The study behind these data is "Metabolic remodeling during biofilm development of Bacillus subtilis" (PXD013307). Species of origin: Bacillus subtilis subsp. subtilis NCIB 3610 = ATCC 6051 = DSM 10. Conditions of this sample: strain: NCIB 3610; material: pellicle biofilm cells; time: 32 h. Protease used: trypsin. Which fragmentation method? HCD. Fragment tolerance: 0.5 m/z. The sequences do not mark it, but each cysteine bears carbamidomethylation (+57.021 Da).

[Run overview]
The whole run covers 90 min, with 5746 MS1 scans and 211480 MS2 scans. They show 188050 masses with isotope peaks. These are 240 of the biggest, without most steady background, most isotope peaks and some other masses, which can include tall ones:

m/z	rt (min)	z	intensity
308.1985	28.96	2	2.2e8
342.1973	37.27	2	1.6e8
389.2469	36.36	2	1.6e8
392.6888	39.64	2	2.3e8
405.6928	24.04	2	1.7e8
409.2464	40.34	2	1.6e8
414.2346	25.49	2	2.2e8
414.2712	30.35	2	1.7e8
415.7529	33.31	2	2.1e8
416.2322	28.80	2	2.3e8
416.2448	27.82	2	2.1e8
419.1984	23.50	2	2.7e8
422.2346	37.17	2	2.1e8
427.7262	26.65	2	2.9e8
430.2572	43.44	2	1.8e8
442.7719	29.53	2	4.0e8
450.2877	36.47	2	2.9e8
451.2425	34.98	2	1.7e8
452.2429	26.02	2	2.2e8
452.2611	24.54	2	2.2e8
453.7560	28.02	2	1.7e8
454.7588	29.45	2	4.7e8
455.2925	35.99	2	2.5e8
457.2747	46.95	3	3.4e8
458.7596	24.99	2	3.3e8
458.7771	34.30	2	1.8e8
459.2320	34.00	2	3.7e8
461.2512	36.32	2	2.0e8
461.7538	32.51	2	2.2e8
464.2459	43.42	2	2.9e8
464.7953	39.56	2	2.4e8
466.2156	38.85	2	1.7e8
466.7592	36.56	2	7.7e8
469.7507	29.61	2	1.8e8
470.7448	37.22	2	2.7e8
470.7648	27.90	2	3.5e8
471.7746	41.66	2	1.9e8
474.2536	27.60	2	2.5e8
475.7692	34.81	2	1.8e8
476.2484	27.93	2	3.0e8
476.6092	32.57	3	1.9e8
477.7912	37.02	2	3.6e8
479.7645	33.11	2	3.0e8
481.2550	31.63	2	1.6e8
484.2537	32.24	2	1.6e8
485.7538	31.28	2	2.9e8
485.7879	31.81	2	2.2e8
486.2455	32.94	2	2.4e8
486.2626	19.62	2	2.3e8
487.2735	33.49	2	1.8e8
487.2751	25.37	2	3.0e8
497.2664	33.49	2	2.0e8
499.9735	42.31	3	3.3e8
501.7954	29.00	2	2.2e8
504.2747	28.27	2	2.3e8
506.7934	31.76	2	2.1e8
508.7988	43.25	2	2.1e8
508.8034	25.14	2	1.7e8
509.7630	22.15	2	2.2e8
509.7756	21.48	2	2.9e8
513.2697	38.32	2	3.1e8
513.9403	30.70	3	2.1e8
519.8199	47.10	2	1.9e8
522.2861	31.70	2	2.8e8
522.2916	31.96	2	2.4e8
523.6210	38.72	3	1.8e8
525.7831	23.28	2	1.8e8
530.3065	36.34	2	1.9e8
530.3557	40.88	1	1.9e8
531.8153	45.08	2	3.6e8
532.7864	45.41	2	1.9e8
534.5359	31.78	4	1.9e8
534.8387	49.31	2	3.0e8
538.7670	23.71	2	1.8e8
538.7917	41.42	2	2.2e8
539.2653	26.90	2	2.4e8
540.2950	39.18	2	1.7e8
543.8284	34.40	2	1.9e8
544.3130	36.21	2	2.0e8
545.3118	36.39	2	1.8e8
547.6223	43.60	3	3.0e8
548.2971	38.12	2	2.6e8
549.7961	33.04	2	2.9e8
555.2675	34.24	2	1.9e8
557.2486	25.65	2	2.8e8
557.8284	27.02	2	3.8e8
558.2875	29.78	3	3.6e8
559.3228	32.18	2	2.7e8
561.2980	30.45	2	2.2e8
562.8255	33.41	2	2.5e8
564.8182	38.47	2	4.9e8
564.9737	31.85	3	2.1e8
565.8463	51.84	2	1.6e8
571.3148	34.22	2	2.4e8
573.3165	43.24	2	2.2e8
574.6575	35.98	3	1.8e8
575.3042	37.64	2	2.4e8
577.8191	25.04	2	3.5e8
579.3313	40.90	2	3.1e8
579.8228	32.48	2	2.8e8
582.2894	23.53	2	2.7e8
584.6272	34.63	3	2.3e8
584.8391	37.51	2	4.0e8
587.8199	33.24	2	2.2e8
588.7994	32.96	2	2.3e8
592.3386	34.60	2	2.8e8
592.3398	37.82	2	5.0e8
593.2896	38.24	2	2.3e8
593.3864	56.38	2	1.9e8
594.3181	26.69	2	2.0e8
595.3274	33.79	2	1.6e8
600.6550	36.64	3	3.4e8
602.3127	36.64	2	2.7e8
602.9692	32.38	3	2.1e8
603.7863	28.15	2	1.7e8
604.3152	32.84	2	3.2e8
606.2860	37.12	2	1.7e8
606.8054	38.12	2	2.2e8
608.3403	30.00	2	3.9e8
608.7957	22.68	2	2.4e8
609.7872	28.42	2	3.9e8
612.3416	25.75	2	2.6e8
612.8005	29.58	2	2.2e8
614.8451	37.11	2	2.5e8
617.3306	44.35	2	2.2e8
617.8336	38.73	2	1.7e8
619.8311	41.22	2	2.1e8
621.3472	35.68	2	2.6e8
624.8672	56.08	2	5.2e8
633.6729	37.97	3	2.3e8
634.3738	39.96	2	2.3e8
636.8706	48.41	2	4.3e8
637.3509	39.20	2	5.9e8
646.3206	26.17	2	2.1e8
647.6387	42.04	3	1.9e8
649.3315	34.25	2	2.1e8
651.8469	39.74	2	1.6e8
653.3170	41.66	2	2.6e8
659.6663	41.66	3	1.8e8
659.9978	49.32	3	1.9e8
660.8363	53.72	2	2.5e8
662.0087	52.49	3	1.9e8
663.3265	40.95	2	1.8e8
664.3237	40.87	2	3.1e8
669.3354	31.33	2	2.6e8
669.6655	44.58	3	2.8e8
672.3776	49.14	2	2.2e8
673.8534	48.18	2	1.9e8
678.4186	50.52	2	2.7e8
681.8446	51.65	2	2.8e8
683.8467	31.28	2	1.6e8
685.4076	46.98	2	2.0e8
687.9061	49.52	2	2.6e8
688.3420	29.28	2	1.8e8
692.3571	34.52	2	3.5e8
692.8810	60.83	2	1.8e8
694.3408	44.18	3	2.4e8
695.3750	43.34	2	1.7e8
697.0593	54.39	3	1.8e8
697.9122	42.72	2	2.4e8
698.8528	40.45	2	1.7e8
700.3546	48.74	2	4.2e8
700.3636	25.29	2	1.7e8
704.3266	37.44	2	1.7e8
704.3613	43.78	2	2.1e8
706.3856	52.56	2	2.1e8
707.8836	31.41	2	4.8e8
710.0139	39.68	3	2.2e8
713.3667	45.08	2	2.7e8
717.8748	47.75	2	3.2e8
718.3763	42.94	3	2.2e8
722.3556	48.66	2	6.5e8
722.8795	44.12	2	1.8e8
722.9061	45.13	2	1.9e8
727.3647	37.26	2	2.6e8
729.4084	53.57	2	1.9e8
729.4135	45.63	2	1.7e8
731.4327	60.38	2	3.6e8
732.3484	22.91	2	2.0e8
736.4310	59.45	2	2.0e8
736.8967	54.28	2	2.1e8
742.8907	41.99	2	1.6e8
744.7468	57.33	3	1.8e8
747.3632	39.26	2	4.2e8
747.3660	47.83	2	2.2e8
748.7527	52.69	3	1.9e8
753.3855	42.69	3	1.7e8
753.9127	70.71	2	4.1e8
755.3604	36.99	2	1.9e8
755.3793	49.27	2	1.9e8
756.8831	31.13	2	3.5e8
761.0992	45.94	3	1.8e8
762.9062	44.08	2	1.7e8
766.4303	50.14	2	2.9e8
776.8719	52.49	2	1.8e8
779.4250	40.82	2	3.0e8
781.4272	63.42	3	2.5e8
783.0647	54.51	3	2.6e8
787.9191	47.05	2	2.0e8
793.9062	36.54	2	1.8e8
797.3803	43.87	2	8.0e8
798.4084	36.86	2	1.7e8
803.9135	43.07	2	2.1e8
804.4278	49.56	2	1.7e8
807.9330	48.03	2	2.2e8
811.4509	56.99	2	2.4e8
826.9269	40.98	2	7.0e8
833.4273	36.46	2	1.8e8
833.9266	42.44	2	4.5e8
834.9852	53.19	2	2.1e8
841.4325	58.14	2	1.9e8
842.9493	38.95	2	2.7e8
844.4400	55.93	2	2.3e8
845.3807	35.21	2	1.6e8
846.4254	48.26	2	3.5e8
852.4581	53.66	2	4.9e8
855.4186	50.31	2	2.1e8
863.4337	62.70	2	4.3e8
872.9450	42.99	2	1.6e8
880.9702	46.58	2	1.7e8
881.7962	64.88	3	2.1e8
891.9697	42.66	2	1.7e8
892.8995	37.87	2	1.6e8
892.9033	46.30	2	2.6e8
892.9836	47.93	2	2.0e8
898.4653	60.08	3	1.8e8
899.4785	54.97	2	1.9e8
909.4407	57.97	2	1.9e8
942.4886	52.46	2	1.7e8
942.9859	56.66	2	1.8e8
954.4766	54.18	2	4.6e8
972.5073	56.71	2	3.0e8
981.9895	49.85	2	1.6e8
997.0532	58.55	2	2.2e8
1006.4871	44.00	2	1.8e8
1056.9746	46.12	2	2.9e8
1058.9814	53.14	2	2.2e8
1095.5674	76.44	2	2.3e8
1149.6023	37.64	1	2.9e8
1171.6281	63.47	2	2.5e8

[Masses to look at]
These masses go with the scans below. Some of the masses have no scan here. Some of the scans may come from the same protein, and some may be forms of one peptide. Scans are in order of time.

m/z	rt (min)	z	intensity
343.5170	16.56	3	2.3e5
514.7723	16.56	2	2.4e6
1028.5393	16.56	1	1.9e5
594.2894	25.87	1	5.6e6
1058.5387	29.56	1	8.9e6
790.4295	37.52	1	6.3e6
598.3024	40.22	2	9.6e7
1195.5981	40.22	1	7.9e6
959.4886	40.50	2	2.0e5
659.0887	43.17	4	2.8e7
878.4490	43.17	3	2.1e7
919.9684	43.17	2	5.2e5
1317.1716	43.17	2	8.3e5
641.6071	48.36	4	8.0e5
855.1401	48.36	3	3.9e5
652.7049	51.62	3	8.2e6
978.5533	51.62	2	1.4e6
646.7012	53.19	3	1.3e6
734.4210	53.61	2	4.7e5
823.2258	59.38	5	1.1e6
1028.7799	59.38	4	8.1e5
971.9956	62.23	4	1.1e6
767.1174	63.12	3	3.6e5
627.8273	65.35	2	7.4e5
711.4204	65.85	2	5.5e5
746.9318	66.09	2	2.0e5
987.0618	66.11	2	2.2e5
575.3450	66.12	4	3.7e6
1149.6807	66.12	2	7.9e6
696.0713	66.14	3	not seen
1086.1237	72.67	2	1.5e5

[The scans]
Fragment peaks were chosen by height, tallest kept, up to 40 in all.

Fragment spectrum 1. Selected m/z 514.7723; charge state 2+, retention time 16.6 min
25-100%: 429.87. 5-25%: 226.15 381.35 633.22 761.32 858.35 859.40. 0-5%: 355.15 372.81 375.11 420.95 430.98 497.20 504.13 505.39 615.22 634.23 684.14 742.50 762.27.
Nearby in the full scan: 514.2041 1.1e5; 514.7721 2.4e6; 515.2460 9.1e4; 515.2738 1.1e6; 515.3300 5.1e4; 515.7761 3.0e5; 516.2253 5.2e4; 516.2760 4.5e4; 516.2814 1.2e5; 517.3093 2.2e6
Fragment annotation:
- 375.11: y3
- 504.13: y4
- 633.22: y5
- 761.32: y6
- 381.35: y6^2
- 858.35: y7
- 429.87: y7^2
- 615.22: y5-H2O
- 634.23: y5 iso1
- 762.27: y6 iso1
- 859.40: y7 iso1
Leading candidate: GIPKEEAER (confident, 99%)

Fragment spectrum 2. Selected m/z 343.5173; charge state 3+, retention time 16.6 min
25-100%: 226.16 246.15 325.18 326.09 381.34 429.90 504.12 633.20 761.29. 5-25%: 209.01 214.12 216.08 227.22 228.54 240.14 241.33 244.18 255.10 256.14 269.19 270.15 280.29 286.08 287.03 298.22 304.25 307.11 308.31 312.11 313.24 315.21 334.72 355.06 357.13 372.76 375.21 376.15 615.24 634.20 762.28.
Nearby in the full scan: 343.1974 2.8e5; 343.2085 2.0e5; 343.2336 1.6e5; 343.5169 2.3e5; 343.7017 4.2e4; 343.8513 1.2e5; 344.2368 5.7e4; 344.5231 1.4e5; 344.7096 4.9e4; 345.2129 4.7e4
Same neutral mass as scan 1, at another charge and at about the same time. Recurring here: that scan's y3, y4, y5, y6, y6^2 and y7^2.
Fragment annotation:
- 375.21: y3
- 504.12: y4
- 633.20: y5
- 761.29: y6
- 381.34: y6^2
- 429.90: y7^2
- 286.08: y2-H2O
- 357.13: y3-H2O
- 615.24: y5-H2O
- 240.14: a3
- 287.03: y2-NH3 or y7^3
- 376.15: y3 iso1
- 634.20: y5 iso1
- 762.28: y6 iso1
Leading candidate: GIPKEEAER (confident, 99%)

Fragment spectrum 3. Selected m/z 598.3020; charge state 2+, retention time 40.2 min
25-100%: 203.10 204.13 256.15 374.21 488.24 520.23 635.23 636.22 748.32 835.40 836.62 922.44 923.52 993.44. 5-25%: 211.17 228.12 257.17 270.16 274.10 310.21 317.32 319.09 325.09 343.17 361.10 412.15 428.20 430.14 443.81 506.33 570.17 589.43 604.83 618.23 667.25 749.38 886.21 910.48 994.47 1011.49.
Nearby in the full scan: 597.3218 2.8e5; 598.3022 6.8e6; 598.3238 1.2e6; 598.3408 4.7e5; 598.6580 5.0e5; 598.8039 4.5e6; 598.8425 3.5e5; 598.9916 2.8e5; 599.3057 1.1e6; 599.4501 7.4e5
Fragment annotation:
- 204.13: y2
- 374.21: y4
- 488.24: y5
- 635.23: y6
- 748.32: y7
- 835.40: y8
- 922.44: y9
- 993.44: y10
- 203.10: b2
- 274.10: b3
- 361.10: b4
- 618.23: y6-NH3
- 343.17: b4-H2O
- 430.14: b5-H2O
- 589.43: p-H2O^2
- 636.22: y6 iso1
- 749.38: y7 iso1
- 923.52: y9 iso1
- 994.47: y10 iso1
Leading candidate: DSASSIFNGIGK (confident, 99%)

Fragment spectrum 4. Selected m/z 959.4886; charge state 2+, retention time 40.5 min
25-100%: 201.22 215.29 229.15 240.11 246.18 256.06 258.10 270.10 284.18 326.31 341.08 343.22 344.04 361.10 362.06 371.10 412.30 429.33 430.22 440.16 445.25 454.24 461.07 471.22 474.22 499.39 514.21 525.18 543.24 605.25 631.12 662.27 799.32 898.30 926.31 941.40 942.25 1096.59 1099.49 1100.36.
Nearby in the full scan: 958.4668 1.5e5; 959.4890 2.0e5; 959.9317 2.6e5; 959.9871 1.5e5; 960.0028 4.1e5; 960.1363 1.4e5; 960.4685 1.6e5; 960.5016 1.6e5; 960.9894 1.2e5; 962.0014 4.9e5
Relative to scan 3, the neutral mass is about 722.37 Da heavier. Recurring here: that scan's b4. Moved by the same mass: scan 3's y2 to 926.31 (y9 here), y4 to 1096.59 (y11 here).
Fragment annotation:
- 499.39: y5
- 926.31: y9
- 1096.59: y11
- 361.10: b4
- 256.06: b3-H2O
- 430.22: b5-H2O
- 543.24: b6-H2O
- 246.18: a3
Leading candidate: DSASSIFNGIGKIEHGASK (probable, 90%)

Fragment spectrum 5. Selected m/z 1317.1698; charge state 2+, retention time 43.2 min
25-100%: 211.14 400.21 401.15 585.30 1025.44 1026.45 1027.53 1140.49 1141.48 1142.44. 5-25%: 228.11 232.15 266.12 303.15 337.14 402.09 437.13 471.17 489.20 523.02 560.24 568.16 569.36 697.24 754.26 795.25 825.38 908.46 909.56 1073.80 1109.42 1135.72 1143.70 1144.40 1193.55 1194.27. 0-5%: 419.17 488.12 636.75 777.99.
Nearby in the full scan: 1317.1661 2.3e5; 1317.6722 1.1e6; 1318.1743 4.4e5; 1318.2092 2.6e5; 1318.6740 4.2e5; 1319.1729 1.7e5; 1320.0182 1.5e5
Fragment annotation:
- 232.15: y2
- 489.20: y5
- 560.24: y6
- 697.24: y7
- 754.26: y8
- 825.38: y9
- 1025.44: y11
- 1140.49: y12
- 228.11: b2
- 400.21: b4
- 471.17: b5
- 585.30: b6
- 795.25: b8
- 908.46: b9
- 211.14: b2-NH3
- 568.16: b6-NH3
- 401.15: b4 iso1
Leading candidate: ARGDANPILLIDEDDVTAGHAASVGR (confident, 99%)

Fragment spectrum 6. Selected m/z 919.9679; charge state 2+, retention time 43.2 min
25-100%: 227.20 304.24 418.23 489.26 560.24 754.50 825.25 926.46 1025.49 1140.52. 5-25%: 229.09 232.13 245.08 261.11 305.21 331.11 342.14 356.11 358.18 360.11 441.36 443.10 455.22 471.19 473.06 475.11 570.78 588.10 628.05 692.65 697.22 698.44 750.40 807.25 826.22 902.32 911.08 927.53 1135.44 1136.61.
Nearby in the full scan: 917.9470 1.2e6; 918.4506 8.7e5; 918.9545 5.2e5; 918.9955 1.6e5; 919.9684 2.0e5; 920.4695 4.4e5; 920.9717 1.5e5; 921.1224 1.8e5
Relative to scan 5, the neutral mass is about 794.40 Da lighter. The two peak together, so the shorter may have broken off the longer in the ion source. Shared peaks include scan 5's y2, y5, y6, y7, y8, y9, y11 and y12.
Fragment annotation:
- 232.13: y2
- 331.11: y3
- 418.23: y4
- 489.26: y5
- 560.24: y6
- 697.22: y7
- 754.50: y8
- 825.25: y9
- 926.46: y10
- 1025.49: y11
- 1140.52: y12
- 570.78: y12^2
- 750.40: y15^2
- 227.20: b2
- 455.22: b4
- 471.19: y5-H2O
- 911.08: p-H2O^2
- 826.22: y9 iso1
- 927.53: y10 iso1
Leading candidate: LLIDEDDVTAGHAASVGR (confident, 99%)

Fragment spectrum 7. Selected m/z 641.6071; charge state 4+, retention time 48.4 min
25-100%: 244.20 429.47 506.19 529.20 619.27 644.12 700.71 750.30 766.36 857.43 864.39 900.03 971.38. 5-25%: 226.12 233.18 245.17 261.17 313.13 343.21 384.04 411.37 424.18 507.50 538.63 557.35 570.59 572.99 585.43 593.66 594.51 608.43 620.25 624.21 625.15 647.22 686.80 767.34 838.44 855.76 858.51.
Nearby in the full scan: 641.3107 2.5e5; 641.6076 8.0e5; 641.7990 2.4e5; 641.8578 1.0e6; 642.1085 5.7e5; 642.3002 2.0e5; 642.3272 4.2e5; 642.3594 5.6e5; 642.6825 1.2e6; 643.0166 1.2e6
Fragment annotation:
- 244.20: y2
- 343.21: y3
- 506.19: y4
- 619.27: y5
- 766.36: y6
- 572.99: b10^2
- 608.43: b11^2
- 644.12: b12^2
- 429.47: b12^3
- 700.71: b13^2
- 750.30: b14^2
- 864.39: b17^2
- 686.80: b20^3
- 226.12: y2-H2O
- 557.35: y16^3 or b16^3
- 620.25: y5 iso1
- 767.34: y6 iso1
Leading candidate: VDEHKLTALHAALVNGGAFLYVPK (confident, 99%)

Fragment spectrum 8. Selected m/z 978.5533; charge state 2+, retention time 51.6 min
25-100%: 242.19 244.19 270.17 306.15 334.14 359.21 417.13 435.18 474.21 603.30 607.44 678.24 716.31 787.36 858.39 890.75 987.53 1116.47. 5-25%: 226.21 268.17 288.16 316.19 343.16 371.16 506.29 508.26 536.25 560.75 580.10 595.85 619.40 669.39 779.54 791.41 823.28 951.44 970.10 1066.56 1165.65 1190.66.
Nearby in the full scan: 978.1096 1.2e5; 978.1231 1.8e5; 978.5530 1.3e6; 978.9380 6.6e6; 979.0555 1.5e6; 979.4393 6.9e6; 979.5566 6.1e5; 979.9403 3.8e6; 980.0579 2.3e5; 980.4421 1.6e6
Relative to scan 7, this peptide measures about 607.31 Da lighter. Shared peaks include scan 7's y2, y3, y4 and y5.
Fragment annotation:
- 244.19: y2
- 343.16: y3
- 506.29: y4
- 619.40: y5
- 951.44: y9
- 1066.56: y10
- 1165.65: y11
- 779.54: y15^2
- 536.25: b5
- 607.44: b6
- 678.24: b7
- 791.41: b8
- 890.75: b9
- 1190.66: b13
- 595.85: b13^2
- 669.39: b14^2
- 226.21: y2-H2O
- 268.17: b3-H2O
- 987.53: b10-H2O
- 371.16: a4
- 508.26: a5
Leading candidate: LTALHAALVN(deam)GGAFLYVPK (probable, 95%)

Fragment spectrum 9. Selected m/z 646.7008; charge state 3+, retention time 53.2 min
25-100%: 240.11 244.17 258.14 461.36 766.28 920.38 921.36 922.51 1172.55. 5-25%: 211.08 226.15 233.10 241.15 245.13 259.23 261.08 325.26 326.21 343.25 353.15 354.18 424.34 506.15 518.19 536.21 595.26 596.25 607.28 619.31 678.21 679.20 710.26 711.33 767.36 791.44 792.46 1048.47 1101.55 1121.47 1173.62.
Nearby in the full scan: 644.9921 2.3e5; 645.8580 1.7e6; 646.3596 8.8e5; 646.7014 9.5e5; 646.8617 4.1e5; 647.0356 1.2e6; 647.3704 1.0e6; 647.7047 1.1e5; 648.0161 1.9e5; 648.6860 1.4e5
Against scan 8, this peptide measures about 18.01 Da lighter. The peaks in common include scan 8's b5, b6, b7, b8, y2, y3, y4 and y5. Shifted by that mass: scan 8's b13 to 1172.55, y10 to 1048.47.
Fragment annotation:
- 244.17: y2
- 343.25: y3
- 506.15: y4
- 619.31: y5
- 766.28: y6
- 1048.47: y10
- 536.21: b5
- 607.28: b6
- 678.21: b7
- 791.44: b8
- 1101.55: b12
- 1172.55: b13
- 226.15: y2-H2O
- 325.26: y3-H2O
- 518.19: b5-H2O
- 258.14: a3
- 679.20: b7 iso1
- 767.36: y6 iso1
- 792.46: b8 iso1
- 1173.62: b13 iso1
Leading candidate: LTALHAALVN(-nh3)GGAFLYVPK (likely, 70%)

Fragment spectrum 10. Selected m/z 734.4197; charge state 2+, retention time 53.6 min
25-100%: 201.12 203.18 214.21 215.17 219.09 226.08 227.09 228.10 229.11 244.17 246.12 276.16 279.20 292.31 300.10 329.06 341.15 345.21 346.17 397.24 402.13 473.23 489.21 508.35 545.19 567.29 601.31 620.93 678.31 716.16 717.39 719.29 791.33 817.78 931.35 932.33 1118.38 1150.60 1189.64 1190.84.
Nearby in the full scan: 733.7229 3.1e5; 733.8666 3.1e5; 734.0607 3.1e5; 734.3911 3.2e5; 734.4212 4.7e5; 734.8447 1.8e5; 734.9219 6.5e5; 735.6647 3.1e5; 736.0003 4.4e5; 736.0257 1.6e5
Fragment annotation:
- 279.20: y2
- 932.33: y10
- 678.31: b7
- 791.33: b8
- 1118.38: b12
- 1189.64: b13
- 508.35: a5
Leading candidate: LTALHAALVNGGAFL (unlikely, 30%)

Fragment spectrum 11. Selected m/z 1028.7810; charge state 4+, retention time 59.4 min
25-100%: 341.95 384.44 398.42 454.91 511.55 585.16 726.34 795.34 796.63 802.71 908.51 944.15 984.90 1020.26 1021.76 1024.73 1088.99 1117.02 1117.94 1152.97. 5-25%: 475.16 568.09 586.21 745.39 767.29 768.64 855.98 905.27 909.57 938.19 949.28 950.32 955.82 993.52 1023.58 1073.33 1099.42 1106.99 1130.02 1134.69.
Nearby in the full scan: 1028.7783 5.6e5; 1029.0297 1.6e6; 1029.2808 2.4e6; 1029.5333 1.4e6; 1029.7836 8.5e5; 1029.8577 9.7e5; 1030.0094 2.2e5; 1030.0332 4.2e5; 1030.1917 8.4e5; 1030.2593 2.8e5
Relative to scan 5, the neutral mass is about 1478.77 Da heavier. Recurring here: that scan's b6, b8 and b9.
Fragment annotation:
- 855.98: y14^2
- 1020.26: y18^2
- 1088.99: y19^2
- 726.34: y19^3
- 1117.02: y20^2
- 745.39: y20^3
- 1152.97: y21^2
- 802.71: y22^3
- 585.16: b6
- 341.95: b7^2
- 795.34: b8
- 398.42: b8^2
- 908.51: b9
- 454.91: b9^2
- 1021.76: b10
- 511.55: b10^2
- 1134.69: b11
- 568.09: b11^2
- 768.64: b23^3
- 944.15: b28^3
- 949.28: y16^2 or y26-H2O^3
- 993.52: a10 or y27^3
- 1073.33: b21^2 or y8
- 586.21: b6 iso1
- 909.57: b9 iso1
Leading candidate: ARGDANPILLIDEDDVTAGHAASVGRVDPIQLYYLMSR (probable, 90%)

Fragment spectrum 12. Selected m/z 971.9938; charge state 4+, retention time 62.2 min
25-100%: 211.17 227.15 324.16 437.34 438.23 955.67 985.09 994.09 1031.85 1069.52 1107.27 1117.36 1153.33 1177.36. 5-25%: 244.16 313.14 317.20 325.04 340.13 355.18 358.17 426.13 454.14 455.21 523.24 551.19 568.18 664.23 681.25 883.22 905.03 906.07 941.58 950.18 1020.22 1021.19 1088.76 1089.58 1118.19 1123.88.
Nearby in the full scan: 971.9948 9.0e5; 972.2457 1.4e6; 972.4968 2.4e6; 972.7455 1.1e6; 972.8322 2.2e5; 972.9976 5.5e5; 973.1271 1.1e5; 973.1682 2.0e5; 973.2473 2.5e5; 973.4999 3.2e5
Compared with scan 11, this peptide measures about 227.15 Da lighter. The peaks in common include scan 11's y18^2, y19^2 and y20^2. Moved by the same mass: that scan's b6 to 358.17 (b4 here), b8 to 568.18 (b6 here), b9 to 681.25 (b7 here).
Fragment annotation:
- 1020.22: y18^2
- 1088.76: y19^2
- 1117.36: y20^2
- 358.17: b4
- 568.18: b6
- 681.25: b7
- 340.13: b4-H2O
- 438.23: b5-NH3
- 551.19: b6-NH3
- 664.23: b7-NH3
- 244.16: b3 or y2-H2O
Leading candidate: GDANPILLIDEDDVTAGHAASVGRVDPIQLYYLMSR (probable, 90%)

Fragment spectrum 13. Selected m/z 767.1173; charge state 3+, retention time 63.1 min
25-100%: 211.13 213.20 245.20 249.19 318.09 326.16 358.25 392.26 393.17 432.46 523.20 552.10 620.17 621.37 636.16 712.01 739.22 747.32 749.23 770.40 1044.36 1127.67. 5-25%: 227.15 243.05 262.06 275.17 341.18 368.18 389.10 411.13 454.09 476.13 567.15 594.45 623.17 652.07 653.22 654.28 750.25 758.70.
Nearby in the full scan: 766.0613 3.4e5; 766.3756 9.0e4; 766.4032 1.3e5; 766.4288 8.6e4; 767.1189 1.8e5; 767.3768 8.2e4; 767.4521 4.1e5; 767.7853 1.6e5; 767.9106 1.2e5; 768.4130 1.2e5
Fragment annotation:
- 275.17: y2
- 770.40: y7
- 1127.67: y10
- 712.01: y13^2
- 747.32: y14^2
- 1044.36: y19^2
- 213.20: b2
- 326.16: b3
- 245.20: b4^2
Leading candidate: LVIYGFLAPVVN(deam)ELPIEGVKK (likely, 75%)

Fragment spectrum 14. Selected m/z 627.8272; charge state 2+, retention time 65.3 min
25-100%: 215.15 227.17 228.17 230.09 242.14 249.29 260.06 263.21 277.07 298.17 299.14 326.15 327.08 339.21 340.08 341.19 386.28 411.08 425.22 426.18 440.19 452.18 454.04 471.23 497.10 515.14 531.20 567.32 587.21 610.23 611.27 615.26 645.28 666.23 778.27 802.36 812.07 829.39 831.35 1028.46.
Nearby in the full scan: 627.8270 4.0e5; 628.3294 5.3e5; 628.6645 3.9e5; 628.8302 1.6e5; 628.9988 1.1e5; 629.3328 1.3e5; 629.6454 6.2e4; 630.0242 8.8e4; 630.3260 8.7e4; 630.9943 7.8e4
Fragment annotation:
- 263.21: y2
- 215.15: b2
- 425.22: b4
- 666.23: b6
- 829.39: b7
Leading candidate: VDPIQLYYLM (possible, 55%)

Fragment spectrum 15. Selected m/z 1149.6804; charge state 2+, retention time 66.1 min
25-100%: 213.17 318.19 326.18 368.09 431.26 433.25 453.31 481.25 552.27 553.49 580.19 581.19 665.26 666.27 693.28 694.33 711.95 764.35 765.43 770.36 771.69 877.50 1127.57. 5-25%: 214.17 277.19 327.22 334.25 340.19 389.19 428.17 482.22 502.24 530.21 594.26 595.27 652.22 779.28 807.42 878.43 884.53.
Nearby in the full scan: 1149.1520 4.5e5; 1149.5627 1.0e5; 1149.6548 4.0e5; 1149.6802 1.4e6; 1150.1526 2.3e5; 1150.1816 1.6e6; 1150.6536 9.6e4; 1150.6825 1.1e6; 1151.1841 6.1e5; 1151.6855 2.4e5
Fragment annotation:
- 431.26: y4
- 770.36: y7
- 213.17: b2
- 326.18: b3
- 693.28: b6
- 877.50: b8
Leading candidate: LVIYGFLAPVVNELPIEGVKK (probable, 90%)

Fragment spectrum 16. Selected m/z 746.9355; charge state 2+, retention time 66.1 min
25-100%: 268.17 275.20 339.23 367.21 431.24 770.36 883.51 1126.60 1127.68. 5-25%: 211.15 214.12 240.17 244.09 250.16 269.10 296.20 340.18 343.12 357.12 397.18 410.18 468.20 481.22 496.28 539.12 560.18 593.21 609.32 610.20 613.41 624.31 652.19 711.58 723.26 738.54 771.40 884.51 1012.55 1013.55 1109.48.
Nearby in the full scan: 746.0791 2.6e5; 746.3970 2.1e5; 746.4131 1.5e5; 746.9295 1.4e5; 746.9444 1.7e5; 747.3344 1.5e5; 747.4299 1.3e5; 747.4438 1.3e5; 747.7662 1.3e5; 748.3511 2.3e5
Fragment annotation:
- 275.20: y2
- 431.24: y4
- 560.18: y5
- 770.36: y7
- 883.51: y8
- 1012.55: y9
- 1126.60: y10
- 613.41: y11^2
- 711.58: y13^2
- 268.17: b3
- 367.21: b4
- 481.22: b5
- 610.20: b6
- 723.26: b7
- 357.12: y3-NH3
- 1109.48: y10-NH3
- 250.16: b3-H2O
- 593.21: b6-NH3
- 240.17: a3
- 339.23: a4
- 771.40: y7 iso1
- 884.51: y8 iso1
- 1013.55: y9 iso1
- 1127.68: y10 iso1
Leading candidate: APVVNELPIEGVKK (probable, 90%)

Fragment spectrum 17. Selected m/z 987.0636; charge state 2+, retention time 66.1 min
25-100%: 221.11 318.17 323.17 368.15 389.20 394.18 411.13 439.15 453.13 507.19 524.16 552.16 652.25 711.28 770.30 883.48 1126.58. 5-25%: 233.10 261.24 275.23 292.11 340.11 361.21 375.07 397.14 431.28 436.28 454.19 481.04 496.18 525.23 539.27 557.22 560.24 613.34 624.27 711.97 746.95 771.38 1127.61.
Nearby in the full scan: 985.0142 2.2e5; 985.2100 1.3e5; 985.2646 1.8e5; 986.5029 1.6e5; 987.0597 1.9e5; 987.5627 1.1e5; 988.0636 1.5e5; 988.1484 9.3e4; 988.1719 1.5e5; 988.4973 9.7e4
Relative to scan 15, this peptide measures about 325.23 Da lighter. The two peak together, so the shorter may have broken off the longer in the ion source. The peaks in common include that scan's y4 and y7. Moved by the same mass: that scan's b6 to 368.15 (b3 here), b8 to 552.16 (b5 here).
Fragment annotation:
- 275.23: y2
- 431.28: y4
- 560.24: y5
- 770.30: y7
- 883.48: y8
- 507.19: y9^2
- 1126.58: y10
- 613.34: y11^2
- 711.28: y13^2
- 746.95: y14^2
- 221.11: b2
- 368.15: b3
- 481.04: b4
- 552.16: b5
- 340.11: a3
- 453.13: a4
- 524.16: a5
- 771.38: y7 iso1
- 1127.61: y10 iso1
Leading candidate: YGFLAPVVNELPIEGVKK (confident, 99%)

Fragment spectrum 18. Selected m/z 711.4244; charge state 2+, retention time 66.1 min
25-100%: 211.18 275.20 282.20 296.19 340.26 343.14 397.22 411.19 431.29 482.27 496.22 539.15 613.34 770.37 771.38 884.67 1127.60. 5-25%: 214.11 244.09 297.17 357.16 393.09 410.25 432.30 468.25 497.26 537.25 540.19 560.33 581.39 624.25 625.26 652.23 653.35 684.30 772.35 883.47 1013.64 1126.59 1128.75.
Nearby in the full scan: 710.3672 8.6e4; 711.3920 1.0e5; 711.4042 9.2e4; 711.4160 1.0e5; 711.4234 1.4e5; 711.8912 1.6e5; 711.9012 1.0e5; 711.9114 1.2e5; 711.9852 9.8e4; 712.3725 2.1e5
Compared with scan 16, this peptide measures about 71.02 Da lighter. The peaks in common include that scan's y2, y4, y5, y7, y8, y10 and y11^2. Moved by the same mass: that scan's b4 to 296.19 (b3 here), b5 to 410.25 (b4 here), b6 to 539.15 (b5 here), b7 to 652.23 (b6 here).
Fragment annotation:
- 275.20: y2
- 431.29: y4
- 560.33: y5
- 770.37: y7
- 883.47: y8
- 1126.59: y10
- 613.34: y11^2
- 296.19: b3
- 410.25: b4
- 539.15: b5
- 652.23: b6
- 357.16: y3-NH3
- 393.09: b4-NH3
Leading candidate: PVVNELPIEGVKK (confident, 99%)

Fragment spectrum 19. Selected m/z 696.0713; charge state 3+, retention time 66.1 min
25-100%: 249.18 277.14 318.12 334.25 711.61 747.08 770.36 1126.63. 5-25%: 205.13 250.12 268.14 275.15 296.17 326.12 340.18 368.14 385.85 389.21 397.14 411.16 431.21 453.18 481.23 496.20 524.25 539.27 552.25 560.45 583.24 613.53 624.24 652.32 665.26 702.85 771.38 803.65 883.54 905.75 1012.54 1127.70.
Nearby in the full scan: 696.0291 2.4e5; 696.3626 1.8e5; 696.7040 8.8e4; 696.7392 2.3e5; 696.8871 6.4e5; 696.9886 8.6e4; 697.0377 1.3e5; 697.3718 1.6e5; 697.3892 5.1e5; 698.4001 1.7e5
Relative to scan 17, the neutral mass is about 113.08 Da heavier. Recurring here: scan 17's y4, y5, y7, y8, y10, y11^2, y13^2 and y14^2. Moved by the same mass: that scan's b2 to 334.25 (b3 here), b3 to 481.23 (b4 here), b5 to 665.26 (b6 here).
Fragment annotation:
- 275.15: y2
- 431.21: y4
- 560.45: y5
- 770.36: y7
- 385.85: y7^2
- 883.54: y8
- 1012.54: y9
- 1126.63: y10
- 613.53: y11^2
- 711.61: y13^2
- 747.08: y14^2
- 803.65: y15^2
- 905.75: y17^2
- 277.14: b2
- 334.25: b3
- 481.23: b4
- 665.26: b6
- 249.18: a2
- 771.38: y7 iso1
- 1127.70: y10 iso1
Leading candidate: IYGFLAPVVNELPIEGVKK (confident, 99%)

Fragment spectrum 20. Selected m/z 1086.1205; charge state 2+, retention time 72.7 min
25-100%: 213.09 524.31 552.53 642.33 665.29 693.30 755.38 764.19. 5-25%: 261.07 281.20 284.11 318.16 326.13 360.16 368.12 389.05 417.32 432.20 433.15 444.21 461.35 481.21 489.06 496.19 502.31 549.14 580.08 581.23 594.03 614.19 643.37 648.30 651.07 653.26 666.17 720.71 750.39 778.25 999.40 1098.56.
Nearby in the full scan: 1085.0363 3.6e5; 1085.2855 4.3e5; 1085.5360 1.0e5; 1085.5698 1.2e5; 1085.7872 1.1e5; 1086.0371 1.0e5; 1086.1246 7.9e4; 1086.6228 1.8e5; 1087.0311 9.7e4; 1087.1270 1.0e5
Compared with scan 15, the neutral mass is about 127.12 Da lighter. Shared peaks include scan 15's b2, b3 and b6.
Fragment annotation:
- 432.20: y4
- 642.33: y6
- 755.38: y7
- 999.40: y9
- 1098.56: y10
- 213.09: b2
- 326.13: b3
- 693.30: b6
- 665.29: a6
- 643.37: y6 iso1
Leading candidate: LVIYGFLAPVVN(deam)ELPIEGVK (probable, 95%)

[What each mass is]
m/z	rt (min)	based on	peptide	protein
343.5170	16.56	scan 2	GIPKEEAER	sufD
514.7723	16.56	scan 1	GIPKEEAER	sufD
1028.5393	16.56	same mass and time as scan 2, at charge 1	GIPKEEAER	sufD
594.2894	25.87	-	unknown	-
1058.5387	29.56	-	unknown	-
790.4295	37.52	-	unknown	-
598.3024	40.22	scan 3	DSASSIFNGIGK	sufD
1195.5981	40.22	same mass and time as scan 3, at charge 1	DSASSIFNGIGK	sufD
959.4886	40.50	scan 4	DSASSIFNGIGKIEHGASK	sufD
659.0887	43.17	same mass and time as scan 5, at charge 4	ARGDANPILLIDEDDVTAGHAASVGR	sufD
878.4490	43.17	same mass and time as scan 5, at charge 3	ARGDANPILLIDEDDVTAGHAASVGR	sufD
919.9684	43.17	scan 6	LLIDEDDVTAGHAASVGR	sufD
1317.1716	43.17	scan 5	ARGDANPILLIDEDDVTAGHAASVGR	sufD
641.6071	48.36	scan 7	VDEHKLTALHAALVNGGAFLYVPK	sufD
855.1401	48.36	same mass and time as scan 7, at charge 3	VDEHKLTALHAALVNGGAFLYVPK	sufD
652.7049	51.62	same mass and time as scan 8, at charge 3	LTALHAALVN(deam)GGAFLYVPK	sufD
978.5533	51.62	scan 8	LTALHAALVN(deam)GGAFLYVPK	sufD
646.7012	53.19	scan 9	LTALHAALVN(-nh3)GGAFLYVPK (uncertain)	sufD, if the peptide is right
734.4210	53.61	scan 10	LTALHAALVNGGAFL (only a guess)	sufD, if the peptide is right
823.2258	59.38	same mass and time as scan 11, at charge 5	ARGDANPILLIDEDDVTAGHAASVGRVDPIQLYYLMSR	sufD
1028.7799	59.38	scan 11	ARGDANPILLIDEDDVTAGHAASVGRVDPIQLYYLMSR	sufD
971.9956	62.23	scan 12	GDANPILLIDEDDVTAGHAASVGRVDPIQLYYLMSR	sufD
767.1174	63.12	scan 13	LVIYGFLAPVVN(deam)ELPIEGVKK (uncertain)	sufD, if the peptide is right
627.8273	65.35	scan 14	VDPIQLYYLM (uncertain)	sufD, if the peptide is right
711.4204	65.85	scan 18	PVVNELPIEGVKK	sufD
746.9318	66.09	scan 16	APVVNELPIEGVKK	sufD
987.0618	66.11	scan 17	YGFLAPVVNELPIEGVKK	sufD
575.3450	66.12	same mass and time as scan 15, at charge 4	LVIYGFLAPVVNELPIEGVKK	sufD
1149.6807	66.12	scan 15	LVIYGFLAPVVNELPIEGVKK	sufD
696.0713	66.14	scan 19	IYGFLAPVVNELPIEGVKK	sufD
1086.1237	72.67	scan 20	LVIYGFLAPVVN(deam)ELPIEGVK	sufD

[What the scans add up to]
- Scans 1, 2, 3, 4, 5, 6, 7, 8, 11, 12, 15, 16, 17, 18, 19 and 20: 15 peptides of Iron-sulfur cluster assembly protein SufD (sufD, O32165). These scans cover residues 141-164, 325-343 and 359-426 of its 437 residues. Scans 9, 10, 13 and 14 may belong here too.